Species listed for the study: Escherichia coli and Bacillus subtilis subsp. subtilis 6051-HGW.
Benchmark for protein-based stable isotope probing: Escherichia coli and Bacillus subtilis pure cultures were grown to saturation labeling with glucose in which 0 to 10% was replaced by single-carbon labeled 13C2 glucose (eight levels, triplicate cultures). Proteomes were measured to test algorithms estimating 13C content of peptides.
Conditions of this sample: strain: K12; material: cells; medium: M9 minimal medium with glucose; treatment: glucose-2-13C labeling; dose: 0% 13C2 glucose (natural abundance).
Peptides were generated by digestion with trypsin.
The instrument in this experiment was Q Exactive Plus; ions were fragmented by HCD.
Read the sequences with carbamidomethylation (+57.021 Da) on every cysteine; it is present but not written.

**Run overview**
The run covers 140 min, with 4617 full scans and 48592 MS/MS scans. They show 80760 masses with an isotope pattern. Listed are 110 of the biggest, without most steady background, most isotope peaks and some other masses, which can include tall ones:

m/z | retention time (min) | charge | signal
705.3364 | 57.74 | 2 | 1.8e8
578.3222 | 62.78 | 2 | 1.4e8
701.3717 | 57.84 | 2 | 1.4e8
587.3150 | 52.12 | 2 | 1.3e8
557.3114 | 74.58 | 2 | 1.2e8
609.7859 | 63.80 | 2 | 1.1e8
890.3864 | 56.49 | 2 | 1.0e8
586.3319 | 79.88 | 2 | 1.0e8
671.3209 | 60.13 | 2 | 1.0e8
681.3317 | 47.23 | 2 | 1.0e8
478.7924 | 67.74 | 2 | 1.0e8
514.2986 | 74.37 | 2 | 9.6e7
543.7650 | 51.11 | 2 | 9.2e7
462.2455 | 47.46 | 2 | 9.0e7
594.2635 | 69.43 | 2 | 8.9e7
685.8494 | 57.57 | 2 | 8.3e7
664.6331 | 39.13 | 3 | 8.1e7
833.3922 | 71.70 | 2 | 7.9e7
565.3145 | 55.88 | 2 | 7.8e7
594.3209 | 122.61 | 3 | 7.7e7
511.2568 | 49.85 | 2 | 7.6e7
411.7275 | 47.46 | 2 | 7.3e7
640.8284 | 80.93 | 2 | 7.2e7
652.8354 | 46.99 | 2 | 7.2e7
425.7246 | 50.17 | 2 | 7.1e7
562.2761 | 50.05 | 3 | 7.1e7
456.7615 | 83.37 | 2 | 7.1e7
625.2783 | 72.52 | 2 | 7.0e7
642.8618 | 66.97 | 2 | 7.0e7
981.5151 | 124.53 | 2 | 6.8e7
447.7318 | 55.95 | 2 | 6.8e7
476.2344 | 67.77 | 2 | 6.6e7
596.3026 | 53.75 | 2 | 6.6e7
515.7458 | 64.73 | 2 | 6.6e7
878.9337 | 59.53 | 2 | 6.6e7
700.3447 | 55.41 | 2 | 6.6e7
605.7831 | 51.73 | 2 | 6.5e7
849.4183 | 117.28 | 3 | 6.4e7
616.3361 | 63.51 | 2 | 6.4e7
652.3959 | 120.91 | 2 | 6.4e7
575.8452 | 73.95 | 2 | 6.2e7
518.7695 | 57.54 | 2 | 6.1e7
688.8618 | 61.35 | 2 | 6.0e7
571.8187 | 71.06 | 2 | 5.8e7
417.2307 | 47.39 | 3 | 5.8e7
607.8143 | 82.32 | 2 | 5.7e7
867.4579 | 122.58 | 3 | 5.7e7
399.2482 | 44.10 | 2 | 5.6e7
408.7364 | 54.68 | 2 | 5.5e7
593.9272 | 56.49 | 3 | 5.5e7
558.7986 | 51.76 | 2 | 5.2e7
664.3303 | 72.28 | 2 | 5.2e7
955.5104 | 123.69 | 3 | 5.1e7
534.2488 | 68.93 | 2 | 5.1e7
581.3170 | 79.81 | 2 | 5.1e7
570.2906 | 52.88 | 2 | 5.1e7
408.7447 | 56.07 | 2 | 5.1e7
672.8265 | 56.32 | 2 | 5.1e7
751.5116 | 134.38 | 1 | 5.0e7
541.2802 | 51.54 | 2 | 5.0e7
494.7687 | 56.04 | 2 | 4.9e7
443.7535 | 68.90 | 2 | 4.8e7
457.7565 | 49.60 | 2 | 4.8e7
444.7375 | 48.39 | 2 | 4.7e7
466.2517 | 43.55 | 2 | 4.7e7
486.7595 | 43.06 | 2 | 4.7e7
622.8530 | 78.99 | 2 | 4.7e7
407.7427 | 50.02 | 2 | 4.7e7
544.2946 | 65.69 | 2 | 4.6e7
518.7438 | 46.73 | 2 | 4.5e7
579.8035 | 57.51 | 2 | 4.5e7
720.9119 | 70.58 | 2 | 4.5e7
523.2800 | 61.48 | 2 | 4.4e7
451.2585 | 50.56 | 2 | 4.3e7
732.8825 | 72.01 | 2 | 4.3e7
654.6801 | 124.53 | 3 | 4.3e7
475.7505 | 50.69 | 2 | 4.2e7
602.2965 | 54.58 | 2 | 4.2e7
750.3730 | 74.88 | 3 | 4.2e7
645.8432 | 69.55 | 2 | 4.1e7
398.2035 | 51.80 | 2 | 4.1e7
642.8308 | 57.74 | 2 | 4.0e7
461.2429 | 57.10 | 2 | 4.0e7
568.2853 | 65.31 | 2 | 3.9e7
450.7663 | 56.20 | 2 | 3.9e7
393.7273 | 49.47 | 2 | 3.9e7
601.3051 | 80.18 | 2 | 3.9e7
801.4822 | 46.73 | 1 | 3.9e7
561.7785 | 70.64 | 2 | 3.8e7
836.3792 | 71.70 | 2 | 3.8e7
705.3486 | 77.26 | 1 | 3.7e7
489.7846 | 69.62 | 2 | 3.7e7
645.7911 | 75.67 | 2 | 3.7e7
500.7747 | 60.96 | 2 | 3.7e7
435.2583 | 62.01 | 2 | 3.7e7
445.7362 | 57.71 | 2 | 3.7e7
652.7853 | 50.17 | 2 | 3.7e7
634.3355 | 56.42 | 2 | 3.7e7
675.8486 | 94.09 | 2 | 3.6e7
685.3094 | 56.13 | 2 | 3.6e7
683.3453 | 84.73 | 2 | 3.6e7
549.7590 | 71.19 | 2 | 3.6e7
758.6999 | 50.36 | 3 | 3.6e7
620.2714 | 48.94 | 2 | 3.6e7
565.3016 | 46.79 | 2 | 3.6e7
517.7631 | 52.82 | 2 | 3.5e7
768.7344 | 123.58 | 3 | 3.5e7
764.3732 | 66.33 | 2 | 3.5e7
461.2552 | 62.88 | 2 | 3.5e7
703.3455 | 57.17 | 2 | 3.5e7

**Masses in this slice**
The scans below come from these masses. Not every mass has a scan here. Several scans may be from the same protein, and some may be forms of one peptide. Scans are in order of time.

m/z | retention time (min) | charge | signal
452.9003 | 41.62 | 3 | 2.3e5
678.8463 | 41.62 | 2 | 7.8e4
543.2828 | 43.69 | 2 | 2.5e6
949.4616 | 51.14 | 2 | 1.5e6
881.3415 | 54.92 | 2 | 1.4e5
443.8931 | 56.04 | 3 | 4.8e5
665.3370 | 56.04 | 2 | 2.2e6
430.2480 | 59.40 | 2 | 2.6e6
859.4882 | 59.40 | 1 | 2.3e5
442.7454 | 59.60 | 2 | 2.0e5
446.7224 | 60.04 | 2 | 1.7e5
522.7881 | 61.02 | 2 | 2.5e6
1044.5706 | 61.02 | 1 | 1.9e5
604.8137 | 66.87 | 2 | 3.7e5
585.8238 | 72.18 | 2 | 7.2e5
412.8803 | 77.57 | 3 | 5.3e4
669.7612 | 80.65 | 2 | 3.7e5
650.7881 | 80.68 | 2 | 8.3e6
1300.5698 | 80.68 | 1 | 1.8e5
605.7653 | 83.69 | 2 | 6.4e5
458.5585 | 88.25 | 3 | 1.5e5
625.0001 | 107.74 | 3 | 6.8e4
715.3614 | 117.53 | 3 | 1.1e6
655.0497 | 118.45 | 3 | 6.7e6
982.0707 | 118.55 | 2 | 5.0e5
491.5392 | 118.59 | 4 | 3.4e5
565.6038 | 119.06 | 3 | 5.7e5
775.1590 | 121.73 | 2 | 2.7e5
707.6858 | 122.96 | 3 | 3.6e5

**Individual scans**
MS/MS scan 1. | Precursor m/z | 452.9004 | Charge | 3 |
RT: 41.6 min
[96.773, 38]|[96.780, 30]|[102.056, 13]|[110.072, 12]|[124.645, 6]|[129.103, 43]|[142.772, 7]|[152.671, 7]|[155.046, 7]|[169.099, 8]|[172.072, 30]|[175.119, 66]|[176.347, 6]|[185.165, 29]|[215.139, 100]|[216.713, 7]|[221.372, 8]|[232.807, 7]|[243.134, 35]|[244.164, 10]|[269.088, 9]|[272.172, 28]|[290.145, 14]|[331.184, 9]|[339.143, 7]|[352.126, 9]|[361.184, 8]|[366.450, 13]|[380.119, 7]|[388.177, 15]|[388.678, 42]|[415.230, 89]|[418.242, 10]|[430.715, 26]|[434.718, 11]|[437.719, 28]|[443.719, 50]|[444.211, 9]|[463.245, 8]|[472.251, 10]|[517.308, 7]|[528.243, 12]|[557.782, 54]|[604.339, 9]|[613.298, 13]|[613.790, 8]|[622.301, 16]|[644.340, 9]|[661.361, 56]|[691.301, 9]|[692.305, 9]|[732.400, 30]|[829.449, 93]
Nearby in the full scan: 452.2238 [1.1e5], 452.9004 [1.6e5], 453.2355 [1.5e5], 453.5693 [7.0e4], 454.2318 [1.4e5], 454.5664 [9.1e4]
Assigned peaks:
  175.119 y1
  290.145 y2
  418.242 y3
  517.308 y4
  604.339 y5
  661.361 y6
  331.184 y6²⁺
  732.400 y7
  829.449 y8
  415.230 y8²⁺
  472.251 y9²⁺
  557.782 y11²⁺
  622.301 y12²⁺
  243.134 b2
  528.243 b5
  644.340 y6-NH3
  463.245 y9-H2O²⁺
  613.298 y12-H2O²⁺
  613.790 y12-NH3²⁺
  215.139 a2
  169.099 PA internal
  172.072 GN internal
  102.056 imm E
Possible peptides:
  LEGNNPAGSVKDR (firm)
Source protein: Cysteine synthase B (cysM, P16703)

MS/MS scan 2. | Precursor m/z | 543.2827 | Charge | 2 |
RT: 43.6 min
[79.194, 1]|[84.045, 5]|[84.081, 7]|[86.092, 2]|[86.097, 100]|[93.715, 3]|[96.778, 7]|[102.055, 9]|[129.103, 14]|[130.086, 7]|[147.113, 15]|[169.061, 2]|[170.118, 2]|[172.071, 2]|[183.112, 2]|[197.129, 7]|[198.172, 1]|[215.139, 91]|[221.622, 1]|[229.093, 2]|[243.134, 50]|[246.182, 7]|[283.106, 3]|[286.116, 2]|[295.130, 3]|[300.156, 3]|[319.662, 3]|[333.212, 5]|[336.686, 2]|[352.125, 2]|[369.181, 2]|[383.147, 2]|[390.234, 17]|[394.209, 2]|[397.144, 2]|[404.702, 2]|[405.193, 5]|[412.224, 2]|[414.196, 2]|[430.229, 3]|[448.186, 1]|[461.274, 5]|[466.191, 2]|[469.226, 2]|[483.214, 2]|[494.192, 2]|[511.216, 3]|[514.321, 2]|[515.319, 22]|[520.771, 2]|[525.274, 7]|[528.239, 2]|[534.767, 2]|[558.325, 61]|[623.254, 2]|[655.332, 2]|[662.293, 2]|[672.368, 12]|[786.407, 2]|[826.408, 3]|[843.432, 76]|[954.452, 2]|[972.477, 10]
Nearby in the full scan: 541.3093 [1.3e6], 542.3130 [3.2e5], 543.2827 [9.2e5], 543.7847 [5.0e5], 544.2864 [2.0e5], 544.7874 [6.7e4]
Relative to scan 1, this peptide measures about 271.13 Da lighter. The peaks in common include scan 1's b2 and b5. Shifted by that mass: that scan's y3 to 147.113 (y1 here), y4 to 246.182 (y2 here), y5 to 333.212 (y3 here), y6 to 390.234 (y4 here), y7 to 461.274 (y5 here).
Assigned peaks:
  147.113 y1
  246.182 y2
  333.212 y3
  390.234 y4
  461.274 y5
  558.325 y6
  672.368 y7
  336.686 y7²⁺
  786.407 y8
  843.432 y9
  972.477 y10
  243.134 b2
  300.156 b3
  414.196 b4
  528.239 b5
  129.103 y1-H2O
  130.086 y1-NH3
  655.332 y7-NH3
  826.408 y9-NH3
  954.452 y10-H2O
  511.216 b5-NH3
  215.139 a2
  534.767 parent-NH3²⁺
  172.071 GN internal
  229.093 NN internal
  286.116 GNN internal
  84.045 imm E-H2O
  84.081 imm K-NH3
  86.097 imm L/I
  102.055 imm E
Possible peptides:
  LEGNNPAGSVK (firm)
Source protein: Cysteine synthase B (cysM, P16703)

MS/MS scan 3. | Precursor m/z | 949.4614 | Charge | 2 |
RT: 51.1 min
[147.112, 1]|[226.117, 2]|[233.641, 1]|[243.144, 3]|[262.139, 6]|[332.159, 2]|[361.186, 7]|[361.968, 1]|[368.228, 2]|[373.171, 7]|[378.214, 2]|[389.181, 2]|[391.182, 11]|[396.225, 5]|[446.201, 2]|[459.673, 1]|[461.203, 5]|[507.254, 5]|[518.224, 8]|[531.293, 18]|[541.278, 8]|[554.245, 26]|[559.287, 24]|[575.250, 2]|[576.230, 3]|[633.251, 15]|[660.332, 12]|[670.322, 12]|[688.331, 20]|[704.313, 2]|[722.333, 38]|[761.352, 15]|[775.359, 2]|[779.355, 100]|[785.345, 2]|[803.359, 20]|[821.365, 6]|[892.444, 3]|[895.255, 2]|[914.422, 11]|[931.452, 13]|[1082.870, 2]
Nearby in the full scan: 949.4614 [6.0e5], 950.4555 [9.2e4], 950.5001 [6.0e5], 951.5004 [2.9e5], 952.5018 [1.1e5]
Assigned peaks: -
Possible peptides: no peptide assigned

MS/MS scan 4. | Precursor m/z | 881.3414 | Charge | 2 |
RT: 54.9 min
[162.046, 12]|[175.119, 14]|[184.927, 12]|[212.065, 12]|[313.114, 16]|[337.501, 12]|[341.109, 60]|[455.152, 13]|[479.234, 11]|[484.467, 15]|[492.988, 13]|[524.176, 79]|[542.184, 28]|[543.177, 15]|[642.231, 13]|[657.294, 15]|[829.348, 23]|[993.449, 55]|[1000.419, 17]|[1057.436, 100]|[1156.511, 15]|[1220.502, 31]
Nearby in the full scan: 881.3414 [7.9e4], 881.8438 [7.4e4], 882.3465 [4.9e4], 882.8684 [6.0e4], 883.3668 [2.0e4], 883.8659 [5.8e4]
Assigned peaks: -
Possible peptides: no peptide assigned

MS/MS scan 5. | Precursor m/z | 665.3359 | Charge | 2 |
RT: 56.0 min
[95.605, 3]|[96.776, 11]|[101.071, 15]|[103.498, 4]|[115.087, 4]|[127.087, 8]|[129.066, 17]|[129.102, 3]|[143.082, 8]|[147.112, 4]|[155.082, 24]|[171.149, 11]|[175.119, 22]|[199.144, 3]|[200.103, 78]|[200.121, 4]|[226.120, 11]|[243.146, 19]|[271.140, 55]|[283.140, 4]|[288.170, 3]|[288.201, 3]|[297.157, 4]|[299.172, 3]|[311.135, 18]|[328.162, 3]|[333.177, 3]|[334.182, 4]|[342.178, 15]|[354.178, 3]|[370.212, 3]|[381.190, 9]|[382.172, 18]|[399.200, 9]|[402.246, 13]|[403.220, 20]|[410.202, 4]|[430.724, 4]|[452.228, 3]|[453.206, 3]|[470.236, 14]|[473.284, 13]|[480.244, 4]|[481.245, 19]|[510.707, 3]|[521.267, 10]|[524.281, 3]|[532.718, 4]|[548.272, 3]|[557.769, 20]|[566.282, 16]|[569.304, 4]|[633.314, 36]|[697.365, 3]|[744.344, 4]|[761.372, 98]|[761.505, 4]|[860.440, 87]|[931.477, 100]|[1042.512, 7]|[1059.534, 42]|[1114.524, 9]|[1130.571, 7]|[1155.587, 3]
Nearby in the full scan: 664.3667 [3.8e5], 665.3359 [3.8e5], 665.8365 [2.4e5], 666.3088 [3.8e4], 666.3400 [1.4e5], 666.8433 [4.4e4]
Assigned peaks:
  175.119 y1
  288.201 y2
  402.246 y3
  473.284 y4
  633.314 y5
  761.372 y6
  381.190 y6²⁺
  860.440 y7
  430.724 y7²⁺
  931.477 y8
  1059.534 y9
  1130.571 y10
  129.066 b2
  200.103 b3
  271.140 b4
  399.200 b5
  470.236 b6
  569.304 b7
  697.365 b8
  744.344 y6-NH3
  1042.512 y9-NH3
  382.172 b5-NH3
  452.228 b6-H2O
  453.206 b6-NH3
  101.071 a2
  243.146 a4
  115.087 AA-CO internal
  143.082 AA internal
  299.172 QAV internal
  342.178 AAAQ internal
Possible peptides:
  GAAAQAVQCANIR (firm)
Source protein: N-acetyl-gamma-glutamyl-phosphate reductase (argC, Q8X732)

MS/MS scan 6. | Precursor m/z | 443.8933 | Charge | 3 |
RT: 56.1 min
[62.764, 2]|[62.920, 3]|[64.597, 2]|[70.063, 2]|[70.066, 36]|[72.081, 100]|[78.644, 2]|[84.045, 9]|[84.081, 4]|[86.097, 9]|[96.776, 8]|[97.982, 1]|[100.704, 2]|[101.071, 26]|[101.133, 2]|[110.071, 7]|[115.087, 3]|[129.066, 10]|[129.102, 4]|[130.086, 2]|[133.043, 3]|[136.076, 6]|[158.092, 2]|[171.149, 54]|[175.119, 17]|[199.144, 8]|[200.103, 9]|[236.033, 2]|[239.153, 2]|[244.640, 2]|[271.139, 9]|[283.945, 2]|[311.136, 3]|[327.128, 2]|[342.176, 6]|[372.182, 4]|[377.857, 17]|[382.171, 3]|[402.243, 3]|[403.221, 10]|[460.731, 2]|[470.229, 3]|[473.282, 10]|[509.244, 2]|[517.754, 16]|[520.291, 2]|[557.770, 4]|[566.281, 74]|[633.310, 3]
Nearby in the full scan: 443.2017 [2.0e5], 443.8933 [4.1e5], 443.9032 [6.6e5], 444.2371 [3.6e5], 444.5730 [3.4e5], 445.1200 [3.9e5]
The same neutral mass as scan 5, at another charge and at about the same time. Recurring here: scan 5's b2, b3, b4, b6, y1, y3, y4 and y5.
Assigned peaks:
  175.119 y1
  402.243 y3
  473.282 y4
  633.310 y5
  129.066 b2
  200.103 b3
  271.139 b4
  470.229 b6
  158.092 y1-NH3
  382.171 b5-NH3
  101.071 a2
  342.176 AAAQ internal
  72.081 imm V
  84.045 imm Q-NH3
  86.097 imm L/I
  133.043 imm C(cam)
Possible peptides:
  GAAAQAVQCANIR (firm)
Source protein: N-acetyl-gamma-glutamyl-phosphate reductase (argC, Q8X732)

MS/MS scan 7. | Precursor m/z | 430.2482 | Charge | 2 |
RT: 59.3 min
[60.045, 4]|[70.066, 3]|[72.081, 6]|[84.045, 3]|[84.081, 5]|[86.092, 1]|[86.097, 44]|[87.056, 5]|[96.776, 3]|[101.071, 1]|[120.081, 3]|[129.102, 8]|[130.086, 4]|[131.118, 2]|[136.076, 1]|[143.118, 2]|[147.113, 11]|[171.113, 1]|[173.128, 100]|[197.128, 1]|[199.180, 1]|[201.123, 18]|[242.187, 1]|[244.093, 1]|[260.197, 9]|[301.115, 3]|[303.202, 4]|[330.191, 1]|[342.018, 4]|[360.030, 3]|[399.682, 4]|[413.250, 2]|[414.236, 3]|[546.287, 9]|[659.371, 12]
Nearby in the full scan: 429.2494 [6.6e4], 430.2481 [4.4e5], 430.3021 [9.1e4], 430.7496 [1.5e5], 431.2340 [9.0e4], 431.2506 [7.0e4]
Assigned peaks:
  147.113 y1
  303.202 y3
  546.287 y5
  659.371 y6
  330.191 y6²⁺
  201.123 b2
  129.102 y1-H2O
  130.086 y1-NH3
  413.250 y4-H2O
  414.236 y4-NH3
  60.045 a1
  173.128 a2
  244.093 DQ internal
  301.115 DQG internal
  72.081 imm V
  84.045 imm Q-NH3
  84.081 imm K-NH3
  86.097 imm L/I
  101.071 imm Q
Possible peptides:
  SLIDQGVK (good)
Source protein: Acetolactate synthase isozyme 3 large subunit (ilvI, P00893)

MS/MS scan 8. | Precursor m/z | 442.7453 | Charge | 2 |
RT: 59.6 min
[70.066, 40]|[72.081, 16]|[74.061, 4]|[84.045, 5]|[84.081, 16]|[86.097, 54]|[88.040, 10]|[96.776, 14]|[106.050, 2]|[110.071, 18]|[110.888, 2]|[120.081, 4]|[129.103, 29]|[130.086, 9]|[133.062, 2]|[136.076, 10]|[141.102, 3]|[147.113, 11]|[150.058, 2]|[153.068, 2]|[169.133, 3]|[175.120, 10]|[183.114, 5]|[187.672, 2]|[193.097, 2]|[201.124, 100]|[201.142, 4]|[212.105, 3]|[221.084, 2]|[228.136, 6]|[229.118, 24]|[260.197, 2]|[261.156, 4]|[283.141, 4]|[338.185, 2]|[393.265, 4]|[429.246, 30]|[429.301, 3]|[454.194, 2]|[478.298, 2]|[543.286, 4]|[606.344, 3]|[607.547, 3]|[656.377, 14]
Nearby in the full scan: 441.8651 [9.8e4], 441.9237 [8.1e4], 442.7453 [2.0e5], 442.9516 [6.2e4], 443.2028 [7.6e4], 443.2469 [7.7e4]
Assigned peaks:
  147.113 y1
  261.156 y2
  429.246 y4
  543.286 y5
  656.377 y6
  229.118 b2
  129.103 y1-H2O
  130.086 y1-NH3
  88.040 a1
  201.124 a2
  212.105 NP internal
  228.136 LN internal
  283.141 NPA internal
  70.066 imm P
  84.081 imm K-NH3
  86.097 imm L/I
Possible peptides:
  DILNPANK (firm)
Source protein: Acetolactate synthase isozyme 3 large subunit (ilvI, P00893)

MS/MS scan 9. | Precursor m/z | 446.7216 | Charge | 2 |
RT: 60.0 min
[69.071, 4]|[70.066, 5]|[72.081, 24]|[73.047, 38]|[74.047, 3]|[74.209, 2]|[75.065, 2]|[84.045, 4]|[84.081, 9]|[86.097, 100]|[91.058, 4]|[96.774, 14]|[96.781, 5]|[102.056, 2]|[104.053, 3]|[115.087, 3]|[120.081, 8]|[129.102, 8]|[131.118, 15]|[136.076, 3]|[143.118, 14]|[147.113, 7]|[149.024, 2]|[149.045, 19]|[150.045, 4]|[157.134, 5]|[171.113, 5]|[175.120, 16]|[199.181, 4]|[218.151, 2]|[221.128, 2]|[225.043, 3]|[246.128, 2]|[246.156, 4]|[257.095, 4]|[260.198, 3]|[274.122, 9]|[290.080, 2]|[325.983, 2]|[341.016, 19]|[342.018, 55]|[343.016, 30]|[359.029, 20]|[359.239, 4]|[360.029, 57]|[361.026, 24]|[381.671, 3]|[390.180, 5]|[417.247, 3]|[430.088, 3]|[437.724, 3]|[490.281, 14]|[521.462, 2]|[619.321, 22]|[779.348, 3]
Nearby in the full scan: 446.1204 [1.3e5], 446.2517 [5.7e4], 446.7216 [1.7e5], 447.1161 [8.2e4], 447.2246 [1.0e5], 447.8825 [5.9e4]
Assigned peaks:
  175.120 y1
  246.156 y2
  359.239 y3
  490.281 y4
  619.321 y5
  779.348 y6
  390.180 y6²⁺
  274.122 b2
  381.671 y6-NH3²⁺
  246.128 a2
  437.724 parent-H2O²⁺
  84.045 imm E-H2O
  86.097 imm L/I
  102.056 imm E
  104.053 imm M
Possible peptides:
  ICEMLAR (firm)
Source protein: tRNA (guanosine(18)-2'-O)-methyltransferase (trmH, P0AGJ3)

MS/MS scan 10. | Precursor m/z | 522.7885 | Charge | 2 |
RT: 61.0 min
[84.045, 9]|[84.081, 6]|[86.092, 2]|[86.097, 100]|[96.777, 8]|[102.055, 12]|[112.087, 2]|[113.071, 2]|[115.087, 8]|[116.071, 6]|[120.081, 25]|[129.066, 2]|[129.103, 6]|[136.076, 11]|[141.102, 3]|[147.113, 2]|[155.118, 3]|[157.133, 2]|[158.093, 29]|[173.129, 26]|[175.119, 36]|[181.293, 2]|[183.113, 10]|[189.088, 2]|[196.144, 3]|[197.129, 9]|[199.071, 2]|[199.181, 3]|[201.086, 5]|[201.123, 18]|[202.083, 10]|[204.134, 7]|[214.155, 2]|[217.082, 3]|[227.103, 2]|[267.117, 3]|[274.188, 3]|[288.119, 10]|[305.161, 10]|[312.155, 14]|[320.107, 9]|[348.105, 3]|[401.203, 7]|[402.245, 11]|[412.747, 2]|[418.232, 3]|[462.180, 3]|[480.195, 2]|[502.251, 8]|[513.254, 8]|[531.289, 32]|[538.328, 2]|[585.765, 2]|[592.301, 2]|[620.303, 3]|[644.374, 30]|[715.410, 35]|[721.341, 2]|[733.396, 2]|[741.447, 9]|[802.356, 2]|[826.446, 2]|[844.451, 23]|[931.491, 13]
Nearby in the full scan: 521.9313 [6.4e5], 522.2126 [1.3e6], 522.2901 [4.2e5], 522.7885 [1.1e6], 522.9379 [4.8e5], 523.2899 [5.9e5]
Assigned peaks:
  175.119 y1
  274.188 y2
  402.245 y3
  531.289 y4
  644.374 y5
  715.410 y6
  844.451 y7
  931.491 y8
  201.123 b2
  401.203 b4
  158.093 y1-NH3
  826.446 y7-H2O
  183.113 b2-H2O
  312.155 b3-H2O
  173.129 a2
  189.088 SE-CO internal
  199.071 SE-H2O internal
  201.086 EA internal
  217.082 SE internal
  288.119 SEA internal
  84.045 imm E-H2O
  86.097 imm L/I
  102.055 imm E
  112.087 imm R-NH3
Possible peptides:
  LSEALEQVR (firm)
Source protein: Acetolactate synthase isozyme 3 large subunit (ilvI, P00893)

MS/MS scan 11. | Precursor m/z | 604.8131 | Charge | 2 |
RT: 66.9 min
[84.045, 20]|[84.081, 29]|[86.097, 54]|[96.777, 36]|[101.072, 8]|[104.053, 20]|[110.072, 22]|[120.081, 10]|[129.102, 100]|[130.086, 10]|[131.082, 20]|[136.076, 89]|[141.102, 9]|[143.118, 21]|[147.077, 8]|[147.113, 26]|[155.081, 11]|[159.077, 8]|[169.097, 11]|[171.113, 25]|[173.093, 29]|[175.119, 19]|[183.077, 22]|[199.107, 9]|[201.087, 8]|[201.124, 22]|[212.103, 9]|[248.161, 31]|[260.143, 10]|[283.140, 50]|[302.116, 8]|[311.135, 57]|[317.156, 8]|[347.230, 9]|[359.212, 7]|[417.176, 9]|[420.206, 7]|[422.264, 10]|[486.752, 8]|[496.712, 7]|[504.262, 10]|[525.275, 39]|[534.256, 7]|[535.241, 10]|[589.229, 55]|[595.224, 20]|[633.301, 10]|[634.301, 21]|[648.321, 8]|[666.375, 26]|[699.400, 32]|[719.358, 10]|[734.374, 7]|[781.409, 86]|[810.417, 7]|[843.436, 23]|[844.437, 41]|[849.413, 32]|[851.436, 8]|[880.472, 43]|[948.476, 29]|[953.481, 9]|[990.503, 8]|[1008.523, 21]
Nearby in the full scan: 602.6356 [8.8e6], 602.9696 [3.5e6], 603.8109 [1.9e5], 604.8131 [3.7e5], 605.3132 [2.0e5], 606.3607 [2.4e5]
Assigned peaks:
  147.113 y1
  248.161 y2
  347.230 y3
  666.375 y6
  781.409 y7
  880.472 y8
  1008.523 y10
  201.087 b2
  129.102 y1-H2O
  130.086 y1-NH3
  183.077 b2-H2O
  311.135 b4-H2O
  173.093 a2
  84.045 imm E-H2O
  84.081 imm K-NH3
  120.081 imm F
Possible peptides:
  EAGAVDATFVTK (firm)
Source protein: Multiphosphoryl transfer protein (fruB, P69812)

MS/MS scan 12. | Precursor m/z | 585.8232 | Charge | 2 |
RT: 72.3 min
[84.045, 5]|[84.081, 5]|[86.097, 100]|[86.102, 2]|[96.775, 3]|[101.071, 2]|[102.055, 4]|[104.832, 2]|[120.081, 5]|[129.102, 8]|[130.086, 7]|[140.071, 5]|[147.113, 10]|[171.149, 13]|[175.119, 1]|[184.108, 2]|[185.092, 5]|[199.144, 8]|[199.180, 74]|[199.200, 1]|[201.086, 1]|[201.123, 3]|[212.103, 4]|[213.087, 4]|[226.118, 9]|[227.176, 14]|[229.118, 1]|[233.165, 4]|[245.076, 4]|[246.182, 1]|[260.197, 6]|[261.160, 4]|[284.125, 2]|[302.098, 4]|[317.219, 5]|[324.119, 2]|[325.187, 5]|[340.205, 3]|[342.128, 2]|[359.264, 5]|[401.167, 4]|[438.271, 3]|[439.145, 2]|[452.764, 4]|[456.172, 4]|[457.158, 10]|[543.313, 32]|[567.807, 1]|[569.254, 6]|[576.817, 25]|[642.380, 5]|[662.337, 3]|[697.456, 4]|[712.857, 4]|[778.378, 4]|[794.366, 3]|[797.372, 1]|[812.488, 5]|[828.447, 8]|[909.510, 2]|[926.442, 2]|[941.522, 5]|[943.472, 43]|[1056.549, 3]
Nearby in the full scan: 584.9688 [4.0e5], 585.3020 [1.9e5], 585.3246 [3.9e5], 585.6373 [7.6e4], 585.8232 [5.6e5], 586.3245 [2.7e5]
Assigned peaks:
  147.113 y1
  260.197 y2
  359.264 y3
  697.456 y6
  812.488 y7
  941.522 y8
  129.102 y1-H2O
  130.086 y1-NH3
  212.103 b2-H2O
  213.087 b2-NH3
  342.128 b3-NH3
  456.172 b4-H2O
  457.158 b4-NH3
  569.254 b5-H2O
  794.366 b7-H2O
  101.071 a1
  576.817 parent-H2O²⁺
  325.187 PQV internal
  438.271 IPQV internal
  84.045 imm E-H2O
  84.081 imm K-NH3
  86.097 imm L/I
  102.055 imm E
Possible peptides:
  QTEDIPQVLK (firm)
Source protein: Acetolactate synthase isozyme 3 large subunit (ilvI, P00893)

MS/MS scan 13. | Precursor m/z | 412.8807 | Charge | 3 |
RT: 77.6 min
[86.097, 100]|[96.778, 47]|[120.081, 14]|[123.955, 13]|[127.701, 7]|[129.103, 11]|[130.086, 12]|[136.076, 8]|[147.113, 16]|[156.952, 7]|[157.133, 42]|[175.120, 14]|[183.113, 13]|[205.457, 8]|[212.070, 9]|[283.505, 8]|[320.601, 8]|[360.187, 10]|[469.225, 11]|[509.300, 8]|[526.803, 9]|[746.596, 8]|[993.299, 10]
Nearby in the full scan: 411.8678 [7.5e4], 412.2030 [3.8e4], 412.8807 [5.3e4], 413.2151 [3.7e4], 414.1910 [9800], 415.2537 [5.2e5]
Assigned peaks: -
Possible peptides: no reliable match

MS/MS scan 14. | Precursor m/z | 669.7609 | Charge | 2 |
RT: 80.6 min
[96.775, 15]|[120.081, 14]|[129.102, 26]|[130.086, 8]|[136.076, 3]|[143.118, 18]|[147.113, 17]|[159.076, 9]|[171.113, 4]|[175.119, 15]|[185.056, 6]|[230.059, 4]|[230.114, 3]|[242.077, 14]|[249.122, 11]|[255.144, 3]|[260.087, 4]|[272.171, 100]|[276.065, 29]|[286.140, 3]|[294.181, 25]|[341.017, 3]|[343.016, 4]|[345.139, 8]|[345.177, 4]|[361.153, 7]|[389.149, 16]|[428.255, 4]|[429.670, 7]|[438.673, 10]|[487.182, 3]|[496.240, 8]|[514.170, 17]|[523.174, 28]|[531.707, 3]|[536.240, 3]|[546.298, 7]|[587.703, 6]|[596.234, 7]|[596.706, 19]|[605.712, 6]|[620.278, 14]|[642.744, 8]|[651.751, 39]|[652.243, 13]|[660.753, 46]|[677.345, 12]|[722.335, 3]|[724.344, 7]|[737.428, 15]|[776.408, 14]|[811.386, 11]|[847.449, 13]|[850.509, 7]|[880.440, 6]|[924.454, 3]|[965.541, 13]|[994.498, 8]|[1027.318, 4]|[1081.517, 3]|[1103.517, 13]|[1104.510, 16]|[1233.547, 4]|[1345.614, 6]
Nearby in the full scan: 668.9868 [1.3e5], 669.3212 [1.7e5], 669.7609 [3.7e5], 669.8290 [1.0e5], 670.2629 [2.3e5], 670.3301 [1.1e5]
Assigned peaks:
  147.113 y1
  294.181 y2
  496.240 y4
  724.344 y6
  531.707 y9²⁺
  129.102 y1-H2O
  130.086 y1-NH3
  487.182 y8-H2O²⁺
  596.234 y10-H2O²⁺
  249.122 a2
  660.753 parent-H2O²⁺
  120.081 imm F
Possible peptides:
  EFADNLDSDFK with a calcium ion in place of two protons (+37.947 Da); the site is not settled (fair)
Source protein: Small ribosomal subunit protein uS3 (rpsC, P0A7V5), if the peptide is right

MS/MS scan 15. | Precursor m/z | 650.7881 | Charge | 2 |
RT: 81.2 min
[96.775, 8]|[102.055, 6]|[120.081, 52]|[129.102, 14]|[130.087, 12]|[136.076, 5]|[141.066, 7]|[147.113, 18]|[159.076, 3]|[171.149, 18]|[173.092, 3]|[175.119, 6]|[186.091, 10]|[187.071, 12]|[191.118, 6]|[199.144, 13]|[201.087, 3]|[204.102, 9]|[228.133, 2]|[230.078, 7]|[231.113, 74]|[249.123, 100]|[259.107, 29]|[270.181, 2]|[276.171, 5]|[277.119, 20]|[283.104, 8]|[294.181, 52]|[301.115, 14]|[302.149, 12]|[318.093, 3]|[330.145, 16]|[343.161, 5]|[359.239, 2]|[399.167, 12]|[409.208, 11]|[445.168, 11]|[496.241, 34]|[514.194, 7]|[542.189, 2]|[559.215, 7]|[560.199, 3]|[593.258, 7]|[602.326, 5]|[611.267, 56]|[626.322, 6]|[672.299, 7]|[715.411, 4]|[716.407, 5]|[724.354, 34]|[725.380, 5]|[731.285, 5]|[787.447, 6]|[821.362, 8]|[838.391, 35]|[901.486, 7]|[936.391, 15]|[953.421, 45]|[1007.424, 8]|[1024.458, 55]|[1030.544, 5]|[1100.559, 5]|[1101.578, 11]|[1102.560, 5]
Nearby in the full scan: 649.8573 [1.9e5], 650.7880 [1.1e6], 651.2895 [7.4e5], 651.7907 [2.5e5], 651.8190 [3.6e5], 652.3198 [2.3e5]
Assigned peaks:
  147.113 y1
  294.181 y2
  409.208 y3
  496.241 y4
  611.267 y5
  724.354 y6
  838.391 y7
  953.421 y8
  1024.458 y9
  277.119 b2
  129.102 y1-H2O
  130.087 y1-NH3
  276.171 y2-H2O
  593.258 y5-H2O
  821.362 y7-NH3
  936.391 y8-NH3
  1007.424 y9-NH3
  259.107 b2-H2O
  330.145 b3-H2O
  445.168 b4-H2O
  559.215 b5-H2O
  560.199 b5-NH3
  672.299 b6-H2O
  102.055 a1
  249.123 a2
  159.076 AD-CO internal
  187.071 AD internal
  228.133 NL internal
  230.078 DN internal
  301.115 ADN internal
  318.093 DSD internal
  343.161 DNL internal
  120.081 imm F
Possible peptides:
  EFADNLDSDFK (firm)
Source protein: Small ribosomal subunit protein uS3 (rpsC, P0A7V5)

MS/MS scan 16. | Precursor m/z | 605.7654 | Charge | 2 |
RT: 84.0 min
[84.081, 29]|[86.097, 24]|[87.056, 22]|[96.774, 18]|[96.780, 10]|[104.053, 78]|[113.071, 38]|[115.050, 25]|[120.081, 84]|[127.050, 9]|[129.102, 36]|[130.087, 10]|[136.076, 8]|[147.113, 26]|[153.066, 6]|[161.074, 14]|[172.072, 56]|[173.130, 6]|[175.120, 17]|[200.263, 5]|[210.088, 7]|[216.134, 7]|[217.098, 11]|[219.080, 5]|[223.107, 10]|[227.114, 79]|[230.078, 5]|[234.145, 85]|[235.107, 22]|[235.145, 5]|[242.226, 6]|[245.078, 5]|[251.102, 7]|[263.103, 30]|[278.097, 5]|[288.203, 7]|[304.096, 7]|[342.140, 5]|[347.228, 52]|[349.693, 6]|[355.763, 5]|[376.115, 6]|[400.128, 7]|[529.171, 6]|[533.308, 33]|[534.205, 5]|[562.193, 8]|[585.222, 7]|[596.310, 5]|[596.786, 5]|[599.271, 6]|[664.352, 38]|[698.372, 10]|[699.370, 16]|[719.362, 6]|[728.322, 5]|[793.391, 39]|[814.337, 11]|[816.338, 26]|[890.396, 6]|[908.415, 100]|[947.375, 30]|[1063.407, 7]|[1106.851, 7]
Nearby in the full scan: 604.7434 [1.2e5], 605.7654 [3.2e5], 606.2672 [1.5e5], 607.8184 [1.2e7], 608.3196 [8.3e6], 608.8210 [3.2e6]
Assigned peaks:
  147.113 y1
  234.145 y2
  347.228 y3
  533.308 y4
  664.352 y5
  793.391 y6
  908.415 y7
  115.050 b2
  172.072 b3
  129.102 y1-H2O
  130.087 y1-NH3
  216.134 y2-H2O
  400.128 b5-H2O
  529.171 b6-H2O
  87.056 a2
  245.078 DE internal
  304.096 GMD internal
  376.115 MDE internal
  562.193 DEMW internal
  84.081 imm K-NH3
  86.097 imm L/I
  104.053 imm M
Possible peptides:
  GGGMDEMWLSK (firm)
Source protein: Acetolactate synthase isozyme 3 large subunit (ilvI, P00893)

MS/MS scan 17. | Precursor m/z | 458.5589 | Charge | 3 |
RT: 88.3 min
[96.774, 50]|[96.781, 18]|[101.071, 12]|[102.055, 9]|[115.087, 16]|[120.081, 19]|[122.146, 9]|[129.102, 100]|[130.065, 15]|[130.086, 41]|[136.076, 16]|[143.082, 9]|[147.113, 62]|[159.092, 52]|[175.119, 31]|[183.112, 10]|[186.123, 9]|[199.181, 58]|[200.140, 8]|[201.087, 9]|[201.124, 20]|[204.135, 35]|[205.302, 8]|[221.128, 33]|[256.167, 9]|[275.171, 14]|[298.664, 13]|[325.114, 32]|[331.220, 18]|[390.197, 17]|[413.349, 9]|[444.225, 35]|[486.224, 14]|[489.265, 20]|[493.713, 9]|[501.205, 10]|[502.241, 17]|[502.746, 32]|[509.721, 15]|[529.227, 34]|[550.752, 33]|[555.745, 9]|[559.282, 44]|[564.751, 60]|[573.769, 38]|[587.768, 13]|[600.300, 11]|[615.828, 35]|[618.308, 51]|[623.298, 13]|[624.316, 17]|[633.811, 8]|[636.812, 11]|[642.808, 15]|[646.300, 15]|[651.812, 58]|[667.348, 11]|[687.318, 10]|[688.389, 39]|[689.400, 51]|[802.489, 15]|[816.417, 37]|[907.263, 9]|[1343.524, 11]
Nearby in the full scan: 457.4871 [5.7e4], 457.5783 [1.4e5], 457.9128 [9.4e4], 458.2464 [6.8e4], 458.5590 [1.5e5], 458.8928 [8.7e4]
Assigned peaks: -
Possible peptides: not identified

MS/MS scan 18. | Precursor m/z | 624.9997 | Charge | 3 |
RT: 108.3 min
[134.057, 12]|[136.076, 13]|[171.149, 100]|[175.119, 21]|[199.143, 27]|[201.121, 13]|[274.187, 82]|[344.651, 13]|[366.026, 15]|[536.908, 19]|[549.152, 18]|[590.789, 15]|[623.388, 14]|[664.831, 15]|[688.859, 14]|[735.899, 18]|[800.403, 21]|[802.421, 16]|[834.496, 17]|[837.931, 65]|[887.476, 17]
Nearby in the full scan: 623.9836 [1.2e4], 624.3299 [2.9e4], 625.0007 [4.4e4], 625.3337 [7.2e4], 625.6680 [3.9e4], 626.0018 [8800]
Assigned peaks:
  175.119 y1
  274.187 y2
  802.421 y15²⁺
  837.931 y16²⁺
  887.476 y17²⁺
  199.143 b2
  171.149 a2
Possible peptides:
  VVADIAGVPAQINIAEVR, carrying a calcium ion in place of two protons (+37.947 Da) at an undetermined site (speculative)
Source protein: Small ribosomal subunit protein uS3 (rpsC, P0A7V5), if the peptide is right

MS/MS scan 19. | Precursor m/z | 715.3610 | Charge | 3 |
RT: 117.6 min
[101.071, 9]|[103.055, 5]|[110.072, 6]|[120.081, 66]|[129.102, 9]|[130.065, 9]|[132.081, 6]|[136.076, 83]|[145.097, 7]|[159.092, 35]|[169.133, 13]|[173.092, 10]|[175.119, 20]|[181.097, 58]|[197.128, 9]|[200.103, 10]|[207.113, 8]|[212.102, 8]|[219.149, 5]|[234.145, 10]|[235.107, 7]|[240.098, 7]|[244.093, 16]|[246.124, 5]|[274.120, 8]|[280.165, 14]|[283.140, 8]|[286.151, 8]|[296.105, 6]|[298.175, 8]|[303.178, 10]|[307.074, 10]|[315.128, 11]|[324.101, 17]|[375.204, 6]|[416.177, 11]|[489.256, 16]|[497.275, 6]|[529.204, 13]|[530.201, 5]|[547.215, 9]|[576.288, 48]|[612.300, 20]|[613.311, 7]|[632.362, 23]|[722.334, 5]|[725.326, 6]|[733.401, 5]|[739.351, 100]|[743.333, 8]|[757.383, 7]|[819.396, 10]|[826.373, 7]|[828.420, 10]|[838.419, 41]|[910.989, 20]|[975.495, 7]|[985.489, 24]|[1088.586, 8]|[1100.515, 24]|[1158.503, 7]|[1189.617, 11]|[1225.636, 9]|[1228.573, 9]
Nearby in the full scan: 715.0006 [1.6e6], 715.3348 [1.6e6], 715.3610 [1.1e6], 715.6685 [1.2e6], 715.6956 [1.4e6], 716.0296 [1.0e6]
Assigned peaks:
  234.145 y2
  632.362 y6
  975.495 y9
  1088.586 y10
  1225.636 y11
  910.989 y17²⁺
  324.101 b2
  129.102 y1-H2O
  576.288 b10-H2O²⁺
  296.105 a2
  283.140 PNA internal
  110.072 imm H
  136.076 imm Y
Possible peptides:
  YCPNATVLHIDIDPTSISK (good)
Source protein: Acetolactate synthase isozyme 3 large subunit (ilvI, P00893)
Probable second peptide in the scan: WSDGTPVTAQDFVYSWQR (3+, m/z 715.00): y1 175.119, b2 274.120, y2 303.178, y3 489.256, b5 547.215, y5 739.351, b7 743.333, y6 838.419, y7 985.489, y8 1100.515, b11 1158.503, y9 1228.573

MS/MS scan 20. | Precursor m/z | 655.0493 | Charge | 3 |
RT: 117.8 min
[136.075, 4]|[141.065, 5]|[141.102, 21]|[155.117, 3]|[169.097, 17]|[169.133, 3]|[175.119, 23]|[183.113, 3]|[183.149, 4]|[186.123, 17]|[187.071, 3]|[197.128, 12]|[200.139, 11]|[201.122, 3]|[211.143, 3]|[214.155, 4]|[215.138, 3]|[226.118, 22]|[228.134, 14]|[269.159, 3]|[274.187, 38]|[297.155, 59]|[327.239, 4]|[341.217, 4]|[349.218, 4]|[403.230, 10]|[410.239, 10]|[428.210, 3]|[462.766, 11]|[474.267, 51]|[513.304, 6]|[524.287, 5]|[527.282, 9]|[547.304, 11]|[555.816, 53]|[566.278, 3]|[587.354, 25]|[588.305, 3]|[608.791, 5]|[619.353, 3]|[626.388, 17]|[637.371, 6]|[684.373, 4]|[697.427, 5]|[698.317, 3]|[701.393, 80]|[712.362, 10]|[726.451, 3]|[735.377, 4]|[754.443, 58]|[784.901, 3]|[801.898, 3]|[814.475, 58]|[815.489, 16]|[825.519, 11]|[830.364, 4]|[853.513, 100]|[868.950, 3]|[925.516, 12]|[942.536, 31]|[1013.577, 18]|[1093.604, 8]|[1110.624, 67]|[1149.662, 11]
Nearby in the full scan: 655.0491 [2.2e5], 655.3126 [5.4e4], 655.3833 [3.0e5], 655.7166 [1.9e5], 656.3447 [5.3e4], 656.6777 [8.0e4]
Assigned peaks:
  175.119 y1
  274.187 y2
  403.230 y3
  474.267 y4
  587.354 y5
  701.393 y6
  814.475 y7
  942.536 y8
  1013.577 y9
  1110.624 y10
  555.816 y10²⁺
  327.239 b3
  513.304 b5
  626.388 b6
  697.427 b7
  349.218 b7²⁺
  754.443 b8
  853.513 b9
  1149.662 b12
  684.373 y6-NH3
  925.516 y8-NH3
  462.766 y8-H2O²⁺
  1093.604 y10-NH3
  547.304 y10-NH3²⁺
  211.143 b2-NH3
  155.117 b3-H2O²⁺
  726.451 a8
  825.519 a9
  141.102 PA-CO internal
  169.097 PA internal
  169.133 VP-CO internal
  187.071 AD internal
  197.128 VP internal
  200.139 IN-CO internal
  228.134 IN internal
  297.155 PAQ internal
  341.217 INI internal
  410.239 PAQI internal
  524.287 PAQIN internal
  637.371 PAQINI internal
Possible peptides:
  KVVADIAGVPAQINIAEVR (firm)
Source protein: Small ribosomal subunit protein uS3 (rpsC, P0A7V5)

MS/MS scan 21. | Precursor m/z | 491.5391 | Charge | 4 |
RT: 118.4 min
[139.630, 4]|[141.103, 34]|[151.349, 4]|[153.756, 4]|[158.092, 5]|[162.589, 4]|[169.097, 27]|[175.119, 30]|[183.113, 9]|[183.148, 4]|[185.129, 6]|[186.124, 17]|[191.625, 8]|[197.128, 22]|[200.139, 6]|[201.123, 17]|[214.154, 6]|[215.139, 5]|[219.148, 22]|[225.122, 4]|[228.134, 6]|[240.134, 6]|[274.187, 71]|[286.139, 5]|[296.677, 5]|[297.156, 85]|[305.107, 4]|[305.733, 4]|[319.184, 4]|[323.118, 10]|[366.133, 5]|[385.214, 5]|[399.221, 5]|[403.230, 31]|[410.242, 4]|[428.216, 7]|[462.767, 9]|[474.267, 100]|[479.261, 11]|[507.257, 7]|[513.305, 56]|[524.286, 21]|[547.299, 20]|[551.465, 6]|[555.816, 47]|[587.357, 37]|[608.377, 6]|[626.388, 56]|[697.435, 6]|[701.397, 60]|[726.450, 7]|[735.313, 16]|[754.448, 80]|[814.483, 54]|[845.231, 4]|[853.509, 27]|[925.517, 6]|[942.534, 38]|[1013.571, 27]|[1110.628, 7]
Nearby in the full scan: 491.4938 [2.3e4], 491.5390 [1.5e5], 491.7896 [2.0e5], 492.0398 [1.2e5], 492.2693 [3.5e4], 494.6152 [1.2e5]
The same neutral mass as scan 20, at another charge. Recurring here: that scan's y4, y5, y6, y7, y8, y9, y10 and y10²⁺.
Assigned peaks:
  175.119 y1
  274.187 y2
  403.230 y3
  474.267 y4
  587.357 y5
  701.397 y6
  814.483 y7
  942.534 y8
  1013.571 y9
  1110.628 y10
  555.816 y10²⁺
  513.305 b5
  626.388 b6
  697.435 b7
  754.448 b8
  853.509 b9
  158.092 y1-NH3
  385.214 y3-H2O
  925.517 y8-NH3
  462.767 y8-H2O²⁺
  547.299 y10-NH3²⁺
  608.377 b6-H2O
  726.450 a8
  141.103 PA-CO internal
  169.097 PA internal
  185.129 IA internal
  197.128 VP internal
  200.139 IN-CO internal
  228.134 IN internal
  286.139 VAD internal
  297.156 PAQ internal
  410.242 PAQI internal
  428.216 NIAE internal
  524.286 PAQIN internal
Possible peptides:
  KVVADIAGVPAQINIAEVR (firm)
Source protein: Small ribosomal subunit protein uS3 (rpsC, P0A7V5)

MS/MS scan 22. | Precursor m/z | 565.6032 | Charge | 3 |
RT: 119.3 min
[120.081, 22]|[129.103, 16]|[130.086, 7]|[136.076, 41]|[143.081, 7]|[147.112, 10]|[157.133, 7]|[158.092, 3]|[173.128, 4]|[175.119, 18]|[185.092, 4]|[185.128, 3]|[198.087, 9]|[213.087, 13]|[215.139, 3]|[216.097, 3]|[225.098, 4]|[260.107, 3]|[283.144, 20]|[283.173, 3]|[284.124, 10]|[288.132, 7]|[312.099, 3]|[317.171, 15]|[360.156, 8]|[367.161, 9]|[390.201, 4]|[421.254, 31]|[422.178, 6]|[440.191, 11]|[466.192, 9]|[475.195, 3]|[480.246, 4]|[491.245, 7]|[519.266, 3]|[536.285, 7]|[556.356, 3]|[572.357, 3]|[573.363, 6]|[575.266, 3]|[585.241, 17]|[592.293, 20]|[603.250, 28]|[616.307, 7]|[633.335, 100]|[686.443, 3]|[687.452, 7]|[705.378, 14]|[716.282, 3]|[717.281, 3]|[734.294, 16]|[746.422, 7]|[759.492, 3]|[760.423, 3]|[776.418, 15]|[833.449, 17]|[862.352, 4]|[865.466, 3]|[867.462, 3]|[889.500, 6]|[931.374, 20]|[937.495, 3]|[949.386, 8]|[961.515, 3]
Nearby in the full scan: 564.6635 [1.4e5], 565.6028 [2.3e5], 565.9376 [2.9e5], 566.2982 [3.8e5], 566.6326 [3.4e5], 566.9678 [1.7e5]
Assigned peaks:
  175.119 y1
  421.254 y3
  536.285 y4
  633.335 y5
  317.171 y5²⁺
  746.422 y6
  833.449 y7
  961.515 y8
  225.098 b2
  440.191 b4
  603.250 b5
  734.294 b6
  862.352 b7
  949.386 b8
  475.195 b8²⁺
  158.092 y1-NH3
  616.307 y5-NH3
  422.178 b4-H2O
  585.241 b5-H2O
  716.282 b6-H2O
  931.374 b8-H2O
  466.192 b8-H2O²⁺
  185.092 PD-CO internal
  198.087 SQ-H2O internal
  213.087 PD internal
  216.097 SQ internal
  260.107 MQ internal
  360.156 PDF internal
  120.081 imm F
  136.076 imm Y
Possible peptides:
  HSQSYMQSLPDFVR (firm)
Source protein: Acetolactate synthase isozyme 3 large subunit (ilvI, P00893)

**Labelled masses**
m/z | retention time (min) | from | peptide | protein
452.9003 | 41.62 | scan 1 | LEGNNPAGSVKDR | cysM
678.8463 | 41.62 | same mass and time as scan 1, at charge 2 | LEGNNPAGSVKDR | cysM
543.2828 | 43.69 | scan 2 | LEGNNPAGSVK | cysM
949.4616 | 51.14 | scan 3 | unassigned | -
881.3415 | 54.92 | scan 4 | unassigned | -
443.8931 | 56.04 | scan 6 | GAAAQAVQCANIR | argC
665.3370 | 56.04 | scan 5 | GAAAQAVQCANIR | argC
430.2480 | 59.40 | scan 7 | SLIDQGVK | ilvI
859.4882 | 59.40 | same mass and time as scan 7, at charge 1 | SLIDQGVK | ilvI
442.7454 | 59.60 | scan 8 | DILNPANK | ilvI
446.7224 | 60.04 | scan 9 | ICEMLAR | trmH
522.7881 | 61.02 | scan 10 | LSEALEQVR | ilvI
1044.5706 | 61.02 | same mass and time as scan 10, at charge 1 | LSEALEQVR | ilvI
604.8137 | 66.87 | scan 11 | EAGAVDATFVTK | fruB
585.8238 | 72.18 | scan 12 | QTEDIPQVLK | ilvI
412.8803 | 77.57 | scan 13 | unassigned | -
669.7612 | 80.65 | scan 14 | EFADNLDSDFK and a calcium ion in place of two protons (+37.947 Da), position not fixed by the fragments (uncertain) | rpsC, if the peptide is right
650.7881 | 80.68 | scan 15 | EFADNLDSDFK | rpsC
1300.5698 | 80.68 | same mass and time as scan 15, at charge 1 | EFADNLDSDFK | rpsC
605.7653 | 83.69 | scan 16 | GGGMDEMWLSK | ilvI
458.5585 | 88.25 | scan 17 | unassigned | -
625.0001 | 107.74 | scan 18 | VVADIAGVPAQINIAEVR with a calcium ion in place of two protons (+37.947 Da); the site is not settled (only a guess) | rpsC, if the peptide is right
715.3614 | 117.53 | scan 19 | YCPNATVLHIDIDPTSISK | ilvI
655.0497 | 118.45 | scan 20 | KVVADIAGVPAQINIAEVR | rpsC
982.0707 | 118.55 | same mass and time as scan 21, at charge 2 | KVVADIAGVPAQINIAEVR | rpsC
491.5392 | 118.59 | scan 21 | KVVADIAGVPAQINIAEVR | rpsC
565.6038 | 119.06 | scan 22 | HSQSYMQSLPDFVR | ilvI
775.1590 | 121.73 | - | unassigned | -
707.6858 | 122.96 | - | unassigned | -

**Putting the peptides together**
- Scans 1 and 2: 2 peptides of Cysteine synthase B (cysM, P16703). These scans cover residues 31-43 of its 303 residues.
- Scans 7, 8, 10, 12, 16, 19 and 22: 7 peptides of Acetolactate synthase isozyme 3 large subunit (ilvI, P00893). These scans cover residues 13-20, 134-143, 164-171, 294-312, 493-506, 528-536 and 560-570 of its 574 residues.
- Scans 15, 20 and 21: 2 peptides of Small ribosomal subunit protein uS3 (rpsC, P0A7V5). These scans cover residues 28-38 and 89-107 of its 233 residues. Scans 14 and 18 may belong here too.